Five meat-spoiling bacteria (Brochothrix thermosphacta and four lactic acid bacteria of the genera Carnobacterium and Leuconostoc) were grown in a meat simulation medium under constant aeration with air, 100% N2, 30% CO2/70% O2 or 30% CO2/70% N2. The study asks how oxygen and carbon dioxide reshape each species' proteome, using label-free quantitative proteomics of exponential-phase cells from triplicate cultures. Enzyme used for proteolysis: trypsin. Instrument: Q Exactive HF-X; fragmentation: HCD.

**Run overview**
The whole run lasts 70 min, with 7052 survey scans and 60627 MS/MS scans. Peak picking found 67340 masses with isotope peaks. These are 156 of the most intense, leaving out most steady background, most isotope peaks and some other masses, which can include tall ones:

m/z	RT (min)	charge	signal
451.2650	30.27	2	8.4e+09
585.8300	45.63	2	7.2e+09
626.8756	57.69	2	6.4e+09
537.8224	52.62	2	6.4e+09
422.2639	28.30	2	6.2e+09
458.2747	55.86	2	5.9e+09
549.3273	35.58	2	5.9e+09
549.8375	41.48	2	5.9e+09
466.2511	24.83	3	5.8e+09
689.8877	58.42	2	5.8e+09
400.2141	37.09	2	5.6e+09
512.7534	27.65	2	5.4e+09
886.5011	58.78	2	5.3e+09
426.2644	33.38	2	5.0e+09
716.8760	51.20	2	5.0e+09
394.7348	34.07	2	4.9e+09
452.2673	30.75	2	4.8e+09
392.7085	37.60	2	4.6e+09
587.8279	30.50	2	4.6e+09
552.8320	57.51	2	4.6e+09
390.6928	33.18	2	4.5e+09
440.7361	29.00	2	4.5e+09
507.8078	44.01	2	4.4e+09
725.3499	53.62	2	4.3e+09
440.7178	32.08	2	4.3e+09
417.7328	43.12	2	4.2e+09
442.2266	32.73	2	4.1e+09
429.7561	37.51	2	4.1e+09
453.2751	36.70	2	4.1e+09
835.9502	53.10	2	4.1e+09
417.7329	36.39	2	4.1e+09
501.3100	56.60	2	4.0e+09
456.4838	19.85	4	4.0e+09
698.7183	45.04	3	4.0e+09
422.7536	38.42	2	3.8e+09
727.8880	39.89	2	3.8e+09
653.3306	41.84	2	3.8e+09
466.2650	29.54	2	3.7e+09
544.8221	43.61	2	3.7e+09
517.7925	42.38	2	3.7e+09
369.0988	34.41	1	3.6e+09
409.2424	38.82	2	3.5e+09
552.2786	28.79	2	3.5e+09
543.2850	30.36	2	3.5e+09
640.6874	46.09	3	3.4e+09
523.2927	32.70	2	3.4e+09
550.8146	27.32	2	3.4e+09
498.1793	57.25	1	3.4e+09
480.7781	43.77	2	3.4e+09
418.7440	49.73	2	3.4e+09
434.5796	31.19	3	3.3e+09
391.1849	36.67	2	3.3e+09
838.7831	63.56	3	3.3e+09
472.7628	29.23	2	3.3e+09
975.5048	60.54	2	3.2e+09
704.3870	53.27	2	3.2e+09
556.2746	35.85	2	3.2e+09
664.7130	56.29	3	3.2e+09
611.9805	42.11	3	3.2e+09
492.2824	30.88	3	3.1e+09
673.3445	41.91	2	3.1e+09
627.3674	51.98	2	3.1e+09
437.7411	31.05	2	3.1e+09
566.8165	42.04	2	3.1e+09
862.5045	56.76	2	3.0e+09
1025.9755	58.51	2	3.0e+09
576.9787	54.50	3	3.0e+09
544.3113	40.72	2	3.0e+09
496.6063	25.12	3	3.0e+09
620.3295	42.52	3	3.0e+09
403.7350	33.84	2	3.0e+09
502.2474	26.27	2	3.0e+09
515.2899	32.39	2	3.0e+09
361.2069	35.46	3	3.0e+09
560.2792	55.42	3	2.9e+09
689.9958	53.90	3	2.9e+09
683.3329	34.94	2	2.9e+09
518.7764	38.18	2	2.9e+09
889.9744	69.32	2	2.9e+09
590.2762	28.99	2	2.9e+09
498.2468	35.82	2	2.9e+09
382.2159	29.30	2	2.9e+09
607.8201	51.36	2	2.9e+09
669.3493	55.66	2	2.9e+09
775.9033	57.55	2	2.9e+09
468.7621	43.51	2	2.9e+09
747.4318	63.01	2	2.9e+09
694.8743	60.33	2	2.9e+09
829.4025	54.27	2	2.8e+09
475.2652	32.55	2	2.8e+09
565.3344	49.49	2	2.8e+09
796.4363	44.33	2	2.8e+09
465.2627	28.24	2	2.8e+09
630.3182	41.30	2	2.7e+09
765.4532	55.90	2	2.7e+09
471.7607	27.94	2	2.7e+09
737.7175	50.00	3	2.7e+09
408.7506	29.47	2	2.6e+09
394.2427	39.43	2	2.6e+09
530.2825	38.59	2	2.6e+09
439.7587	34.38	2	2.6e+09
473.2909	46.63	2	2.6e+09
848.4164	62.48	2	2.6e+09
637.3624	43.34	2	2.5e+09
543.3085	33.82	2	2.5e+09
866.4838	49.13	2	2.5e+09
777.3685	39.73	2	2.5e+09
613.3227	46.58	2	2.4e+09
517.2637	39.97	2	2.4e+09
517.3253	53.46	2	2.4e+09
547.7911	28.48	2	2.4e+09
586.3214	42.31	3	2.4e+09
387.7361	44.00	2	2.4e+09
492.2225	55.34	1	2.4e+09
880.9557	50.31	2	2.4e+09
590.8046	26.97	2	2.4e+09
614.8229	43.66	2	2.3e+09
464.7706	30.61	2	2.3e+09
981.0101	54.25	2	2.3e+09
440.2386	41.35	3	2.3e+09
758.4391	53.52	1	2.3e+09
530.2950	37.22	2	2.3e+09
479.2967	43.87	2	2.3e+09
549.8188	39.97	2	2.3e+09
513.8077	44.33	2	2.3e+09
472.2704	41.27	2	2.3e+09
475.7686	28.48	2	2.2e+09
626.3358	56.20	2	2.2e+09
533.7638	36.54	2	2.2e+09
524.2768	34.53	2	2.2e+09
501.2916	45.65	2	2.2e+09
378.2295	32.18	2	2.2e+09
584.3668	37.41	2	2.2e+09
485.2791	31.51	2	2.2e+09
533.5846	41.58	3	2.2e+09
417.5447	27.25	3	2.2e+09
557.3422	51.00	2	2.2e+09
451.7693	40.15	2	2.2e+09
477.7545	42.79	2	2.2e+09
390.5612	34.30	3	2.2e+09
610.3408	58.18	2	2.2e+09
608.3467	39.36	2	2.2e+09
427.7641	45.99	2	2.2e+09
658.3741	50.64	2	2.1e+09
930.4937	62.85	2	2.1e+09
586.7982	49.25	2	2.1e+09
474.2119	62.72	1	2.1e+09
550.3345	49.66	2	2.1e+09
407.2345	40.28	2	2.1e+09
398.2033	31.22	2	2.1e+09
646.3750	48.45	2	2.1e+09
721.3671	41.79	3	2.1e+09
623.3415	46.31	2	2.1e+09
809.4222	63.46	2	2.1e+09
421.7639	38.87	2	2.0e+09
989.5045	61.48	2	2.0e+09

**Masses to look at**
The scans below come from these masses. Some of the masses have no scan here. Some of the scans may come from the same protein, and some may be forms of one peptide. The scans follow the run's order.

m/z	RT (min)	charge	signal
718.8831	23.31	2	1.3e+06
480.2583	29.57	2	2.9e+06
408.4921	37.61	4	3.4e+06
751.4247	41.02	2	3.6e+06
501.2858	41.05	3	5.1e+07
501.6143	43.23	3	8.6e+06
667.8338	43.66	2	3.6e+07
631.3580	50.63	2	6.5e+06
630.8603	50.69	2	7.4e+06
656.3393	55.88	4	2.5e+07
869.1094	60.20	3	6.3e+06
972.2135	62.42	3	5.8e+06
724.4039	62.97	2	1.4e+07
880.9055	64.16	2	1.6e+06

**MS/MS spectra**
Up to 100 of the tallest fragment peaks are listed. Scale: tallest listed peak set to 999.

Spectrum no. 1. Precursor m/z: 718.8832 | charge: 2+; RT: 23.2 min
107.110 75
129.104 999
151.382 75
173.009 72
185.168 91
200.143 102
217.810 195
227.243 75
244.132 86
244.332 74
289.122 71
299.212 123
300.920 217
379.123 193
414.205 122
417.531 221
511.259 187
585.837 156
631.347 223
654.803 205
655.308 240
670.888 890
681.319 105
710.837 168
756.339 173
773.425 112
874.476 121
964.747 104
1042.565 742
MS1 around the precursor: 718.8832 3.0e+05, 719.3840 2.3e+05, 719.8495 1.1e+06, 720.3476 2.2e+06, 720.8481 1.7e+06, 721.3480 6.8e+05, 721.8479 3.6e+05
Peak labels: nothing assigned
Top candidate: not identified

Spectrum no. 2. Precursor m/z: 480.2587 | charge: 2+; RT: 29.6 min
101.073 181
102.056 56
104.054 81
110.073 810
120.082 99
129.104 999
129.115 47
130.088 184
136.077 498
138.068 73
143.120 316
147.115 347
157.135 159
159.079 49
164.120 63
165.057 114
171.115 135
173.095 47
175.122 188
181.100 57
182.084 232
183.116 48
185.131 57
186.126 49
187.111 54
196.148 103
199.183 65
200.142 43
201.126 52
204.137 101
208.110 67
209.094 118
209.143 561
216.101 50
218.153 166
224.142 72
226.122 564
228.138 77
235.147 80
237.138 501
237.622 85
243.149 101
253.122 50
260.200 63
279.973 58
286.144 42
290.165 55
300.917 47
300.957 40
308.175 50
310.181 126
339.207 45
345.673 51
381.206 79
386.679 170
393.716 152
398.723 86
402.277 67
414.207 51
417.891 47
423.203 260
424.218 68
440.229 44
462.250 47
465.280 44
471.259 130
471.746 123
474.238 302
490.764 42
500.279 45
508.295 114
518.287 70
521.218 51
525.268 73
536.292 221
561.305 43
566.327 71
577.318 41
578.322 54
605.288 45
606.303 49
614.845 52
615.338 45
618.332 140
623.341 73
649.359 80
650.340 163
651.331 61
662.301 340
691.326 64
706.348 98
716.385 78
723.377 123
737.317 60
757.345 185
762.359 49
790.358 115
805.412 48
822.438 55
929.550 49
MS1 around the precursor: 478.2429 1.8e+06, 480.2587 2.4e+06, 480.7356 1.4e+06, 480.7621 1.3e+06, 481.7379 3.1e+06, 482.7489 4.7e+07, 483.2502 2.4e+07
Peak labels: 182.084 (y1+ +Y), 310.181 (y2+ +K), 424.218 (y3+ +N), 723.377 (y6+ +ADL), 822.438 (y7+ +V), 237.138 (b2+ +HV), 308.175 (b3+ +A), 423.203 (b4+ +D), 536.292 (b5+ +L), 650.340 (b6+ +N), 706.348 (y6-NH3+), 805.412 (y7-NH3+), 290.165 (b3-H2O+), 518.287 (b5-H2O+), 381.206 (b7-NH3++), 209.143 (a2+), 508.295 (a5+), 471.259 (precursor-H2O++), 471.746 (precursor-NH3++), 286.144 (VAD internal), 414.207 (ADLN internal), 110.073 (H immonium), 136.077 (Y immonium)
Top candidate: HVADLNKY
Estimated probability: 0.99
From: Uncharacterized protein (KII88_07160, A0AB35G0Q4)

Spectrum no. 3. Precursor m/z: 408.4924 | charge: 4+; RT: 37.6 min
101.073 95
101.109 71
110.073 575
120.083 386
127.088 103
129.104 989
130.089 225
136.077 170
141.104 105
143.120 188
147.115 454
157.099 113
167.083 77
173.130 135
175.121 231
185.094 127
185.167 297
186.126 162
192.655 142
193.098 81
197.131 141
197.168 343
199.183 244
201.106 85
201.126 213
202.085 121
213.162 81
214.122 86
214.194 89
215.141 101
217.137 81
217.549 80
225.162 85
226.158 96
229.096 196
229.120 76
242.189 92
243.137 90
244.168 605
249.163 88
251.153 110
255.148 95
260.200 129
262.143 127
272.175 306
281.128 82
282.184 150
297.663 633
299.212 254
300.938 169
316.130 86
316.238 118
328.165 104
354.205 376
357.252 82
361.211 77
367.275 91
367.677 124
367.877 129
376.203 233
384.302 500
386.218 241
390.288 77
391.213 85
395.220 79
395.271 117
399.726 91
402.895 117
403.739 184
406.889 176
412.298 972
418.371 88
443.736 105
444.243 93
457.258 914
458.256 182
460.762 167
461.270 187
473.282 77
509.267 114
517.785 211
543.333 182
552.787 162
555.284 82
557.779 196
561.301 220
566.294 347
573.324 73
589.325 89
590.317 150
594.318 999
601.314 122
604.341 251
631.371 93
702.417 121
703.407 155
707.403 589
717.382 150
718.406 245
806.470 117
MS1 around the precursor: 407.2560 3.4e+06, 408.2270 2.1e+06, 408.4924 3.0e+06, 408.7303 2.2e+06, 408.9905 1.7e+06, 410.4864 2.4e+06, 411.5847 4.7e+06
Peak labels: 175.121 (y1+ +R), 272.175 (y2+ +P), 386.218 (y3+ +N), 457.258 (y4+ +A), 594.318 (y5+ +H), 297.663 (y5++), 707.403 (y6+ +L), 354.205 (y6++), 806.470 (y7+ +V), 403.739 (y7++), 460.762 (y8++ +N), 517.785 (y9++ +N), 561.301 (y10++ +S), 406.889 (y11+++ +P), 242.189 (b2+ +KI), 299.212 (b3+ +G), 412.298 (b4+ +I), 255.148 (y2-NH3+), 509.267 (y9-NH3++), 552.787 (y10-NH3++), 601.314 (y11-NH3++), 225.162 (b2-NH3+), 282.184 (b3-NH3+), 141.104 (b3-H2O++), 395.271 (b4-NH3+), 101.109 (a1+), 214.194 (a2+), 384.302 (a4+), 157.099 (PS-CO internal), 167.083 (PS-H2O internal), 185.094 (PS internal), 185.167 (VL-CO internal), 186.126 (NV-CO internal), 202.085 (SN internal), 213.162 (VL internal), 214.122 (NV internal), 229.096 (NN internal), 251.153 (LH internal), 316.130 (SNN internal), 328.165 (NNV internal), 110.073 (H immonium)
Top candidate: KIGIPSNNVLHANPR selected as M+1
Estimated probability: 0.99
From: Gamma-glutamyl-gamma-aminobutyrate hydrolase family protein (KII88_08880, A0AB35G198)

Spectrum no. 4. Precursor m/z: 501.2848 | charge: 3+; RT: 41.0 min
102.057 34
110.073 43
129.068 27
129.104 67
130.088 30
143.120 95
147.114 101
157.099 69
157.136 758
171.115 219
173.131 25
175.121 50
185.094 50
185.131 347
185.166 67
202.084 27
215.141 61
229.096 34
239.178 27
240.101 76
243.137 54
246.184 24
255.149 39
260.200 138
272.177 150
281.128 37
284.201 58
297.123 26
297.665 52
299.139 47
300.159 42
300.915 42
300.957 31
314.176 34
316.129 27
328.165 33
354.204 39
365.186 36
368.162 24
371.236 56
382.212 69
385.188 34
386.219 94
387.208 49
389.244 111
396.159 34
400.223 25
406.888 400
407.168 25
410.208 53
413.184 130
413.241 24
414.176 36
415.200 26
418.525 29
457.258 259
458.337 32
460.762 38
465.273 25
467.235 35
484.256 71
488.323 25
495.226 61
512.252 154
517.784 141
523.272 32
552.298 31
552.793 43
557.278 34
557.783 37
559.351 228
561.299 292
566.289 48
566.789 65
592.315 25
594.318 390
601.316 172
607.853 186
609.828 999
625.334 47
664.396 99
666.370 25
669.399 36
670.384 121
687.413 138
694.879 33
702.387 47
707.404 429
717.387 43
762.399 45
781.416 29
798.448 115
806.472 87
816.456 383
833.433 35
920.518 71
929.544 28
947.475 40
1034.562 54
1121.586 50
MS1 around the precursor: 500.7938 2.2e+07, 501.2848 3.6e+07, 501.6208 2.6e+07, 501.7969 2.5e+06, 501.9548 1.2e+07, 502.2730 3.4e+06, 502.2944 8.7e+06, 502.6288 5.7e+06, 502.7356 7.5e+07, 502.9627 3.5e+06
Peak labels: 175.121 (y1+ +R), 272.177 (y2+ +P), 386.219 (y3+ +N), 457.258 (y4+ +A), 594.318 (y5+ +H), 297.665 (y5++), 707.404 (y6+ +L), 354.204 (y6++), 806.472 (y7+ +V), 920.518 (y8+ +N), 460.762 (y8++), 1034.562 (y9+ +N), 517.784 (y9++), 1121.586 (y10+ +S), 561.299 (y10++), 609.828 (y11++ +P), 406.888 (y11+++), 666.370 (y12++ +I), 694.879 (y13++ +G), 171.115 (b2+ +IG), 284.201 (b3+ +I), 255.149 (y2-NH3+), 552.298 (y10-H2O++), 552.793 (y10-NH3++), 601.316 (y11-NH3++), 143.120 (a2+), 157.099 (PS-CO internal), 185.094 (PS internal), 202.084 (SN internal), 229.096 (NN internal), 281.128 (PSN-H2O internal), 299.139 (PSN internal), 316.129 (SNN internal), 328.165 (NNV internal), 413.184 (PSNN internal), 415.200 (SNNV internal), 512.252 (PSNNV internal), 625.334 (PSNNVL internal), 110.073 (H immonium)
Top candidate: IGIPSNNVLHANPR
Estimated probability: 0.99
From: Gamma-glutamyl-gamma-aminobutyrate hydrolase family protein (KII88_08880, A0AB35G198)

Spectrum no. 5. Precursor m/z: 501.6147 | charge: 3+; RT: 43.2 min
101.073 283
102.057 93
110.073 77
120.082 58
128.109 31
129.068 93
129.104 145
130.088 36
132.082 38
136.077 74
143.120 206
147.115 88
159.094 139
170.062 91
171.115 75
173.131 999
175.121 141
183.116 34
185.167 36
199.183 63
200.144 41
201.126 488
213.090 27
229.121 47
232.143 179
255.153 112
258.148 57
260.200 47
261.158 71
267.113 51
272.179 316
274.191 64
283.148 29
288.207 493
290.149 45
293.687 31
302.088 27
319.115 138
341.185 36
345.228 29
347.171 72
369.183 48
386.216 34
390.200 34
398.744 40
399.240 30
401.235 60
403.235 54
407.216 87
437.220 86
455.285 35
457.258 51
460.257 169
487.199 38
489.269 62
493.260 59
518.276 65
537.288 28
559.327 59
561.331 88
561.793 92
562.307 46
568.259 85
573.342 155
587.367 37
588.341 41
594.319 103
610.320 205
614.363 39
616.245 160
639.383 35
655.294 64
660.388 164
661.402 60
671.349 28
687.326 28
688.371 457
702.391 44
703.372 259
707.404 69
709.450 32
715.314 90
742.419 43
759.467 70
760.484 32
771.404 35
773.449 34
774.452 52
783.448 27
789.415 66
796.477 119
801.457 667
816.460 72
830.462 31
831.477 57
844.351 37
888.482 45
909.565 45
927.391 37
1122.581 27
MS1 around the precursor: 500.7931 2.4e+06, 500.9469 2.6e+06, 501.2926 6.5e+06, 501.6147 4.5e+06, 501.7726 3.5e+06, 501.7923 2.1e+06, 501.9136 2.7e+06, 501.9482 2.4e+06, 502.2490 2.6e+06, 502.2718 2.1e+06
Peak labels: 175.121 (y1+ +R), 386.216 (y3+ +NP), 457.258 (y4+ +A), 594.319 (y5+ +H), 707.404 (y6+ +L), 518.276 (y9++ +N[+0.9840]NV), 1122.581 (y10+ +S), 561.793 (y10++), 610.320 (y11++ +P), 407.216 (y11+++), 171.115 (b2+ +IG), 143.120 (a2+), 110.073 (H immonium)
Top candidate: IGIPSN[+0.9840]NVLHANPR
Estimated probability: 0.45
Not ruled out: IGIPSNN[+0.9840]VLHANPR (0.45)
Too few site-determining ions to place the modification firmly.
From: Gamma-glutamyl-gamma-aminobutyrate hydrolase family protein (KII88_08880, A0AB35G198)

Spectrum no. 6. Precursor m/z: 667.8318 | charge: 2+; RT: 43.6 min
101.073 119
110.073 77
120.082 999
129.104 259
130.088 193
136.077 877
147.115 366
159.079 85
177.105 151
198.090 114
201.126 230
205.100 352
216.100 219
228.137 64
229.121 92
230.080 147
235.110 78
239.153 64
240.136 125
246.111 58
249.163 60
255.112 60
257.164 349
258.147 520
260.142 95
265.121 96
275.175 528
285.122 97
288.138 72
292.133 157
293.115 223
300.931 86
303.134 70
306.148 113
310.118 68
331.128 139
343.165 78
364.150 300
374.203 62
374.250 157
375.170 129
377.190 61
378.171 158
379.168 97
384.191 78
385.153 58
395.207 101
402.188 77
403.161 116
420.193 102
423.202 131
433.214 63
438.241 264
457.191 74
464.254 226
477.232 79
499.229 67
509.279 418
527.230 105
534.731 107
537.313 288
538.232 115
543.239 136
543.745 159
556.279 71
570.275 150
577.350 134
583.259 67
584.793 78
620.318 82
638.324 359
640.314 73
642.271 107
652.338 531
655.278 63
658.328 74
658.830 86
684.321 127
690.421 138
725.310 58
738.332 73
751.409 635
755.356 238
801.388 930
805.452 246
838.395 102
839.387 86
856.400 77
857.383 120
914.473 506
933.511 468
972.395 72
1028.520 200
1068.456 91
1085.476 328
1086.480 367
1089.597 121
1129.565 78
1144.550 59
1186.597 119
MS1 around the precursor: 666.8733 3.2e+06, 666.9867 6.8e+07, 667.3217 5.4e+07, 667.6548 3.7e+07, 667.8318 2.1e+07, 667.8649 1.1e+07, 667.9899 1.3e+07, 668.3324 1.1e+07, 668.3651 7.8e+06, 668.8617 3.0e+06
Peak labels: 147.115 (y1+ +K), 275.175 (y2+ +Q), 537.313 (y4+ +YV), 652.338 (y5+ +D), 751.409 (y6+ +V), 914.473 (y7+ +Y), 1028.520 (y8+ +N), 1129.565 (y9+ +T), 1186.597 (y10+ +G), 205.100 (b2+ +FG), 306.148 (b3+ +T), 420.193 (b4+ +N), 583.259 (b5+ +Y), 129.104 (y1-H2O+), 130.088 (y1-NH3+), 257.164 (y2-H2O+), 258.147 (y2-NH3+), 556.279 (y9-H2O++), 584.793 (y10-H2O++), 288.138 (b3-H2O+), 177.105 (a2+), 658.328 (precursor-H2O++), 378.171 (YVD internal), 379.168 (TNY internal), 101.073 (Q immonium), 120.082 (F immonium), 136.077 (Y immonium), 658.830 (precursor-H2O++ isotope)
Top candidate: FGTNYVDYVQK selected as M+1
Estimated probability: 0.99
From: Gamma-glutamyl-gamma-aminobutyrate hydrolase family protein (KII88_08880, A0AB35G198)

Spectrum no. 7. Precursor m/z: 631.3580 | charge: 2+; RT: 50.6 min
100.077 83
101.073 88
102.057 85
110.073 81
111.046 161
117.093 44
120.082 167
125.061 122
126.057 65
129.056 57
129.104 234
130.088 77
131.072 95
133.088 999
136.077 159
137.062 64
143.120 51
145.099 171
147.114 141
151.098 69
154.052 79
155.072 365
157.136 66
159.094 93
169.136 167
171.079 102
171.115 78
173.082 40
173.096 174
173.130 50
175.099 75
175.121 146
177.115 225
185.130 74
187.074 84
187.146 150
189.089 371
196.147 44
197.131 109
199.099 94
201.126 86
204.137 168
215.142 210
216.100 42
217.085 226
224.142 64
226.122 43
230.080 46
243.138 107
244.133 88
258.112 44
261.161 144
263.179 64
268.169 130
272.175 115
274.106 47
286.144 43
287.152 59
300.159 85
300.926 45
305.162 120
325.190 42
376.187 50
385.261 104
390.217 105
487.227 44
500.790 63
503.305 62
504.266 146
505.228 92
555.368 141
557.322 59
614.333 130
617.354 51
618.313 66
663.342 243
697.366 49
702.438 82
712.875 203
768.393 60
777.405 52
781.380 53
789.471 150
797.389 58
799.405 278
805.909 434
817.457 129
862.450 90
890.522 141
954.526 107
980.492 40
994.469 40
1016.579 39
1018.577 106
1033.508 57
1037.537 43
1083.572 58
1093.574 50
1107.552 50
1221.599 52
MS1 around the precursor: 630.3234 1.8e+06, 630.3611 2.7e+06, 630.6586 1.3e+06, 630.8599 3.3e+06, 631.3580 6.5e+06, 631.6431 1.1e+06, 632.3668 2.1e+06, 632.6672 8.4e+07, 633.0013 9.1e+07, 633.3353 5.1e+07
Peak labels: 175.121 (y1+ +R), 272.175 (y2+ +P), 385.261 (y3+ +L), 555.368 (y5+ +GI), 702.438 (y6+ +F), 789.471 (y7+ +S), 890.522 (y8+ +T), 1018.577 (y9+ +Q), 243.138 (b2+ +IE), 500.790 (y9-H2O++), 215.142 (a2+), 101.073 (Q immonium), 102.057 (E immonium), 120.082 (F immonium)
Top candidate: IEQTSFGILPR selected as M+1
Estimated probability: 0.90
From: YxjI protein (KII88_03705, A0AB35FYG2)

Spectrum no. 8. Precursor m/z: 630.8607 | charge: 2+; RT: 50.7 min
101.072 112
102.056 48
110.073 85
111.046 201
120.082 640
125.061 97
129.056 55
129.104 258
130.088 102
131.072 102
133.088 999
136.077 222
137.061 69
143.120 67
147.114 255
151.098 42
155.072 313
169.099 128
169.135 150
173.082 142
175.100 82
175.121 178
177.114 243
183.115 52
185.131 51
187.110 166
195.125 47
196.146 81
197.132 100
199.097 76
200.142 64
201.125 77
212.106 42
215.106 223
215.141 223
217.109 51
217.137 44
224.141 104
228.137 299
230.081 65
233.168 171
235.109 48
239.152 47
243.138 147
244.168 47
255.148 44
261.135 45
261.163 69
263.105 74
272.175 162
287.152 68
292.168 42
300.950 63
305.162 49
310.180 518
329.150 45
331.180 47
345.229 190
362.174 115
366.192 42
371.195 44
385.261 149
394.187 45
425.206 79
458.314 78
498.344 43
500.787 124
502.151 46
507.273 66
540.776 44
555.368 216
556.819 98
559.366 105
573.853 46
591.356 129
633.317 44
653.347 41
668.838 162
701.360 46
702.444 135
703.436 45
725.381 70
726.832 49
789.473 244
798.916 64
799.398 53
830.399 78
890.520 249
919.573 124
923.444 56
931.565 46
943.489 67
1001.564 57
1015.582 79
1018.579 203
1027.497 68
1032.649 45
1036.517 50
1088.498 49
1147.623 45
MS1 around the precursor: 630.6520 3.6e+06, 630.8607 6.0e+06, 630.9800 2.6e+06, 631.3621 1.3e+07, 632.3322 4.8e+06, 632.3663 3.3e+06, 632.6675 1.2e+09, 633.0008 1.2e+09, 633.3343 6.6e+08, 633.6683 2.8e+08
Peak labels: 175.121 (y1+ +R), 272.175 (y2+ +P), 385.261 (y3+ +L), 498.344 (y4+ +I), 555.368 (y5+ +G), 702.444 (y6+ +F), 789.473 (y7+ +S), 890.520 (y8+ +T), 1018.579 (y9+ +Q), 1147.623 (y10+ +E), 243.138 (b2+ +IE), 371.195 (b3+ +Q), 255.148 (y2-NH3+), 1001.564 (y9-NH3+), 500.787 (y9-H2O++), 215.141 (a2+), 101.072 (Q immonium), 102.056 (E immonium), 120.082 (F immonium)
Top candidate: IEQTSFGILPR
Estimated probability: 0.99
From: YxjI protein (KII88_03705, A0AB35FYG2)

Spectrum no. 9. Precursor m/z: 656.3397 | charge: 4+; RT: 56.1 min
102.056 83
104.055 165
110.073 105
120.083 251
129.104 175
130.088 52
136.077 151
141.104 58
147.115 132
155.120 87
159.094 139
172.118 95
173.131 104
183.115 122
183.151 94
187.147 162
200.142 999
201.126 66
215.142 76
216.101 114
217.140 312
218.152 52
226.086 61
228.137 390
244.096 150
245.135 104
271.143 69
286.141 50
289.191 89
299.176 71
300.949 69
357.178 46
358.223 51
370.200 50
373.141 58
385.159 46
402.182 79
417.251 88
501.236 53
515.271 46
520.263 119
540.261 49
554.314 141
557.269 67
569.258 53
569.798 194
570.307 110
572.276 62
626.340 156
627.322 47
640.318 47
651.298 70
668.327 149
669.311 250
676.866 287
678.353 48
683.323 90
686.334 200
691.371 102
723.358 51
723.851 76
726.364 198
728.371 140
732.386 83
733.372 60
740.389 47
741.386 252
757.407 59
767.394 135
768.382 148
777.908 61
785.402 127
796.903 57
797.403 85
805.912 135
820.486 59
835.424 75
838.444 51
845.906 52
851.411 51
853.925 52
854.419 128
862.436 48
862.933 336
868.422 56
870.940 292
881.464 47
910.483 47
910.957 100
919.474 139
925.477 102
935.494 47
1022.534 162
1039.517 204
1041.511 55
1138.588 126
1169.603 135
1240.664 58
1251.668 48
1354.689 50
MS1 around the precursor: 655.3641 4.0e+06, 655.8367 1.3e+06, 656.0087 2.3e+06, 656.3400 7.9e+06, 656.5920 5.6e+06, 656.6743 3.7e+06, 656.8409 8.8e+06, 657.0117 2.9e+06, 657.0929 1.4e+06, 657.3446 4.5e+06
Peak labels: 147.115 (y1+ +K), 218.152 (y2+ +A), 289.191 (y3+ +A), 417.251 (y4+ +Q), 554.314 (y5+ +H), 691.371 (y6+ +H), 838.444 (y7+ +F), 925.477 (y8+ +S), 1039.517 (y9+ +N), 520.263 (y9++), 1138.588 (y10+ +V), 569.798 (y10++), 1251.668 (y11+ +L), 626.340 (y11++), 676.866 (y12++ +T), 741.386 (y13++ +E), 805.912 (y14++ +E), 862.933 (y15++ +N), 919.474 (y16++ +I), 216.101 (b2+ +QS), 402.182 (b3+ +W), 515.271 (b4+ +L), 686.334 (b6+ +NG), 785.402 (b7+ +V), 129.104 (y1-H2O+), 130.088 (y1-NH3+), 200.142 (y2-H2O+), 201.126 (y2-NH3+), 732.386 (y13-H2O++), 796.903 (y14-H2O++), 797.403 (y14-NH3++), 853.925 (y15-H2O++), 854.419 (y15-NH3++), 910.957 (y16-NH3++), 385.159 (b3-NH3+), 668.327 (b6-H2O+), 669.311 (b6-NH3+), 767.394 (b7-H2O+), 768.382 (b7-NH3+), 881.464 (b8-NH3+), 757.407 (a7+), 187.147 (TL-CO internal), 215.142 (TL internal), 226.086 (NE-H2O internal), 228.137 (LN internal), 244.096 (NE internal), 271.143 (NGV internal), 357.178 (INE internal), 373.141 (NEE internal), 102.056 (E immonium), 110.073 (H immonium), 120.083 (F immonium), 159.094 (W immonium)
Top candidate: QSWLNGVINEETLVNSFHHQAAK
Estimated probability: 0.99
From: Gamma-glutamyl-gamma-aminobutyrate hydrolase family protein (KII88_08880, A0AB35G198)

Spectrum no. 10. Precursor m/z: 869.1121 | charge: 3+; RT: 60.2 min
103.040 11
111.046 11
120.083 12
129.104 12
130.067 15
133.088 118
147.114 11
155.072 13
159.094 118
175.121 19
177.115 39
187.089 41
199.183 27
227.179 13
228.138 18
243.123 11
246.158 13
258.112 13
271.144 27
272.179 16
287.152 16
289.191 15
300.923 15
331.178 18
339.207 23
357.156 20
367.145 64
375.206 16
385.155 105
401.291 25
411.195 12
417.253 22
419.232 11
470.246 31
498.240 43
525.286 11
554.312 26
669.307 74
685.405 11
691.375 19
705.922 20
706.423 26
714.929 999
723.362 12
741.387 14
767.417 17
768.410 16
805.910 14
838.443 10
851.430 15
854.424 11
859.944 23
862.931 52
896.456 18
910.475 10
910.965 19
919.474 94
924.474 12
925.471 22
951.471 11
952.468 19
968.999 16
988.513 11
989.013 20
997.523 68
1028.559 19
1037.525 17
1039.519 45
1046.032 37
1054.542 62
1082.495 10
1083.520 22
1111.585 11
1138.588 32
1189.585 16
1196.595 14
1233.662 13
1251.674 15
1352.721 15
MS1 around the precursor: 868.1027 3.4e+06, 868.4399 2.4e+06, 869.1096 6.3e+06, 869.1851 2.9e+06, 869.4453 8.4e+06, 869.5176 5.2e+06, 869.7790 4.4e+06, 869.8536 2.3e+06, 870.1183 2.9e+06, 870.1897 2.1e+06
Against scan 9, this peptide measures about 17.02 Da lighter. Recurring here: scan 9's y8+, y9+, y10+, y11+, y13++, y14++, y15++ and y16++. Moved by the same mass: scan 9's b6+ to 669.307.
Peak labels: 147.114 (y1+ +K), 289.191 (y3+ +AA), 417.253 (y4+ +Q), 554.312 (y5+ +H), 691.375 (y6+ +H), 838.443 (y7+ +F), 925.471 (y8+ +S), 1039.519 (y9+ +N), 1138.588 (y10+ +V), 1251.674 (y11+ +L), 1352.721 (y12+ +T), 741.387 (y13++ +E), 805.910 (y14++ +E), 862.931 (y15++ +N), 919.474 (y16++ +I), 997.523 (y18++ +GV), 1054.542 (y19++ +N), 385.155 (b3+ +[-17.0265]-QSW), 498.240 (b4+ +L), 669.307 (b6+ +NG), 129.104 (y1-H2O+), 1233.662 (y11-H2O+), 854.424 (y15-NH3++), 910.475 (y16-H2O++), 910.965 (y16-NH3++), 988.513 (y18-H2O++), 989.013 (y18-NH3++), 1046.032 (y19-NH3++), 367.145 (b3-H2O+), 357.156 (a3+), 470.246 (a4+), 271.144 (NGV internal), 120.083 (F immonium), 159.094 (W immonium)
Top candidate: [-17.0265]-QSWLNGVINEETLVNSFHHQAAK
Estimated probability: 0.99
From: Gamma-glutamyl-gamma-aminobutyrate hydrolase family protein (KII88_08880, A0AB35G198)

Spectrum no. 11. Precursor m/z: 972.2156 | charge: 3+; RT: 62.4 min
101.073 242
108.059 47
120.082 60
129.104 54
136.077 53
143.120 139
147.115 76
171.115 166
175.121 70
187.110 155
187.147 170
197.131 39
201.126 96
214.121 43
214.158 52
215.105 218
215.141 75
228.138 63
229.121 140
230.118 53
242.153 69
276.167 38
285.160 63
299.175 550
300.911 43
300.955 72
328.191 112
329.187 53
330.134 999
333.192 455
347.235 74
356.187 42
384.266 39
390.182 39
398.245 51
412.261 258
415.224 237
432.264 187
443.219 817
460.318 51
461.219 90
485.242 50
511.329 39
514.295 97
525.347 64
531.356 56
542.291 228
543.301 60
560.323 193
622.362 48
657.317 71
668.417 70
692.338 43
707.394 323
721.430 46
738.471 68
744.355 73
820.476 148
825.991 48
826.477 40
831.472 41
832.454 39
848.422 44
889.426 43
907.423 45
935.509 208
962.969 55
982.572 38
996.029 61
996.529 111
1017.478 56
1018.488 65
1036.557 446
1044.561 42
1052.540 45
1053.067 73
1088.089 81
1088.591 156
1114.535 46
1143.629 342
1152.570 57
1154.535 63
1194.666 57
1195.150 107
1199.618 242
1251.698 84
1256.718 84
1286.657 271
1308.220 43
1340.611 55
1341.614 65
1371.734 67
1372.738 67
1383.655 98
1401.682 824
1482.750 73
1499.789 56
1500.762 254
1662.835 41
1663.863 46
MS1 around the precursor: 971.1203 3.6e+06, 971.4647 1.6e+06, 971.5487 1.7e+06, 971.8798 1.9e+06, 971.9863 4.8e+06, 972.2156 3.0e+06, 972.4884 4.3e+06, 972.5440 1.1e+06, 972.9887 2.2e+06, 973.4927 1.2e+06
Peak labels: 147.115 (y1+ +K), 347.235 (y3+ +TV), 460.318 (y4+ +L), 531.356 (y5+ +A), 668.417 (y6+ +H), 1143.629 (y10+), 1256.718 (y11+ +L), 1371.734 (y12+ +D), 1499.789 (y13+ +Q), 996.029 (y18++), 1088.089 (y20++ +AL), 171.115 (b2+ +GL), 299.175 (b3+ +Q), 412.261 (b4+ +I), 525.347 (b5+ +I), 129.104 (y1-H2O+), 622.362 (b6-NH3+), 721.430 (b7-NH3+), 143.120 (a2+), 384.266 (a4+), 101.073 (Q immonium), 136.077 (Y immonium), 996.529 (y18++ isotope), 1088.591 (y20++ isotope), 1372.738 (y12+ isotope)
Top candidate: GLQIINVALGGTLYQDLPSQYHALTVK selected as M+2
Estimated probability: 0.65
Not ruled out: GLQIINVALGGTLYQ[+0.9840]DLPSQYHALTVK selected as M+1 (0.25); GLQIIN[+0.9840]VALGGTLYQDLPSQYHALTVK selected as M+1 (0.05)
The 1 Da shift has two readings: isotope or deamidation.
From: Gamma-glutamyl-gamma-aminobutyrate hydrolase family protein (KII88_08880, A0AB35G198)

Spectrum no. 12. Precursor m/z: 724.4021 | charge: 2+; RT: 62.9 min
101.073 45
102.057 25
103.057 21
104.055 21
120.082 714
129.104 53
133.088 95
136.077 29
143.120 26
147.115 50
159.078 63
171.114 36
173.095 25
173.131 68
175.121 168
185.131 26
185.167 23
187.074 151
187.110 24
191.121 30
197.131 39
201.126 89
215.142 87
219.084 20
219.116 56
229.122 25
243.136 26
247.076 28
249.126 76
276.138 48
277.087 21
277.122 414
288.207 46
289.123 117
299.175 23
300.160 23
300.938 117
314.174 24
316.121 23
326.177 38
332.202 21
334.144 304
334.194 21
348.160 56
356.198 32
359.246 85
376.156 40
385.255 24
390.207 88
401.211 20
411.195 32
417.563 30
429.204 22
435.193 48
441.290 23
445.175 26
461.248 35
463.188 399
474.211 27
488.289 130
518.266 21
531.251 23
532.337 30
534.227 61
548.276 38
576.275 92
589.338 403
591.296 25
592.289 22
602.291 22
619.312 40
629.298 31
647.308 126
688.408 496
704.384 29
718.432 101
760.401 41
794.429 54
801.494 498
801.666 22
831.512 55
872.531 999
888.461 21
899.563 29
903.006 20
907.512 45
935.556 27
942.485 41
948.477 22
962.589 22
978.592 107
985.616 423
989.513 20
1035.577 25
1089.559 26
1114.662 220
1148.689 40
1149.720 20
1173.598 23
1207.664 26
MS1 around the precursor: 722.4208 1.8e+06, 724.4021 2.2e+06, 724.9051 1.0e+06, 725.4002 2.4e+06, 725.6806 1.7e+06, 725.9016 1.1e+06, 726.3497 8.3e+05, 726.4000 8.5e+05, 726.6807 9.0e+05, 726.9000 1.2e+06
Peak labels: 175.121 (y1+ +R), 288.207 (y2+ +I), 359.246 (y3+ +A), 488.289 (y4+ +E), 589.338 (y5+ +T), 688.408 (y6+ +V), 801.494 (y7+ +L), 872.531 (y8+ +A), 985.616 (y9+ +I), 1114.662 (y10+ +E), 187.074 (b2+ +DA), 334.144 (b3+ +F), 463.188 (b4+ +E), 576.275 (b5+ +I), 647.308 (b6+ +A), 760.401 (b7+ +L), 1089.559 (b10+ +VTE), 445.175 (b4-H2O+), 629.298 (b6-H2O+), 159.078 (a2+), 435.193 (a4+), 548.276 (a5+), 173.131 (VT-CO internal), 185.131 (IA internal), 191.121 (AF-CO internal), 201.126 (VT internal), 215.142 (EI-CO internal), 219.116 (AF internal), 243.136 (EI internal), 249.126 (FE-CO internal), 277.122 (FE internal), 314.174 (EIA internal), 348.160 (AFE internal), 390.207 (FEI internal), 401.211 (VTEA internal), 461.248 (AFEI internal), 102.057 (E immonium), 120.082 (F immonium)
Top candidate: DAFEIALVTEAIR
Estimated probability: 0.99
From: Gamma-glutamyl-gamma-aminobutyrate hydrolase family protein (KII88_08880, A0AB35G198)

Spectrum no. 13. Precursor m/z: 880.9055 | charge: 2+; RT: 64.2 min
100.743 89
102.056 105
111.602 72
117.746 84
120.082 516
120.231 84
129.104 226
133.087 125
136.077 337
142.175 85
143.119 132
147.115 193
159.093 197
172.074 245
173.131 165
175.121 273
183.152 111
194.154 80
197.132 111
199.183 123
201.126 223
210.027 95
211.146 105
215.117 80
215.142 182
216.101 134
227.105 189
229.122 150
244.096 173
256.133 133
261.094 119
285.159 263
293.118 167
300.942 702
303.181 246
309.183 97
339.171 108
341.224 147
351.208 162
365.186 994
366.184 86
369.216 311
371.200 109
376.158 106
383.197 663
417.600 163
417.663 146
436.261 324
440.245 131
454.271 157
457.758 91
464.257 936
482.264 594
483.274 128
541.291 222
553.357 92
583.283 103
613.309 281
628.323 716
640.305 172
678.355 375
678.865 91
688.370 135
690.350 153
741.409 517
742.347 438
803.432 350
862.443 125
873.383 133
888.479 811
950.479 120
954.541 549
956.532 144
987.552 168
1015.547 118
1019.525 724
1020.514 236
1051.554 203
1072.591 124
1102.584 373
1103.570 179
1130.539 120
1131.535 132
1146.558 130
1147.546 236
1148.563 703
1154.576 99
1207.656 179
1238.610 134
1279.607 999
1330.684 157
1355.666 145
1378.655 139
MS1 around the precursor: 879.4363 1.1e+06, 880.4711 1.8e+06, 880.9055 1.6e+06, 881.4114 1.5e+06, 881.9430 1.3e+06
Peak labels: nothing assigned
Top candidate: none found

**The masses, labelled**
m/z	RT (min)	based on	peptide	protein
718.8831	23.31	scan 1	unknown	-
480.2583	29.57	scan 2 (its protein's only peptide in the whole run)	HVADLNKY	Uncharacterized protein (A0AB35G0Q4) (rests on one peptide)
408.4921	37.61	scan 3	KIGIPSNNVLHANPR selected as M+1	Gamma-glutamyl-gamma-aminobutyrate hydrolase family protein (A0AB35G198)
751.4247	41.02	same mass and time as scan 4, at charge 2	IGIPSNNVLHANPR	Gamma-glutamyl-gamma-aminobutyrate hydrolase family protein (A0AB35G198)
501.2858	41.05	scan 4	IGIPSNNVLHANPR	Gamma-glutamyl-gamma-aminobutyrate hydrolase family protein (A0AB35G198)
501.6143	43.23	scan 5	IGIPSN[+0.9840]NVLHANPR (site uncertain)	Gamma-glutamyl-gamma-aminobutyrate hydrolase family protein (A0AB35G198)
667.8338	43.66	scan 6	FGTNYVDYVQK selected as M+1	Gamma-glutamyl-gamma-aminobutyrate hydrolase family protein (A0AB35G198)
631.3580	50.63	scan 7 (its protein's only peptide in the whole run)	IEQTSFGILPR selected as M+1	YxjI protein (A0AB35FYG2) (rests on one peptide)
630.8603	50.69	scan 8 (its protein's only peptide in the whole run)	IEQTSFGILPR	YxjI protein (A0AB35FYG2) (rests on one peptide)
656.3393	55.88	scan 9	QSWLNGVINEETLVNSFHHQAAK	Gamma-glutamyl-gamma-aminobutyrate hydrolase family protein (A0AB35G198)
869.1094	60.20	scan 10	[-17.0265]-QSWLNGVINEETLVNSFHHQAAK	Gamma-glutamyl-gamma-aminobutyrate hydrolase family protein (A0AB35G198)
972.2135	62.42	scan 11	GLQIINVALGGTLYQDLPSQYHALTVK selected as M+2 (uncertain)	Gamma-glutamyl-gamma-aminobutyrate hydrolase family protein (A0AB35G198)
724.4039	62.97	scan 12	DAFEIALVTEAIR	Gamma-glutamyl-gamma-aminobutyrate hydrolase family protein (A0AB35G198)
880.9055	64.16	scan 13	unknown	-

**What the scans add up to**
- Scans 3, 4, 5, 6, 9, 10, 11 and 12: 6 peptides of Gamma-glutamyl-gamma-aminobutyrate hydrolase family protein (KII88_08880, A0AB35G198). These scans cover residues 4-29, 92-104, 115-141 and 161-183 of its 239 residues.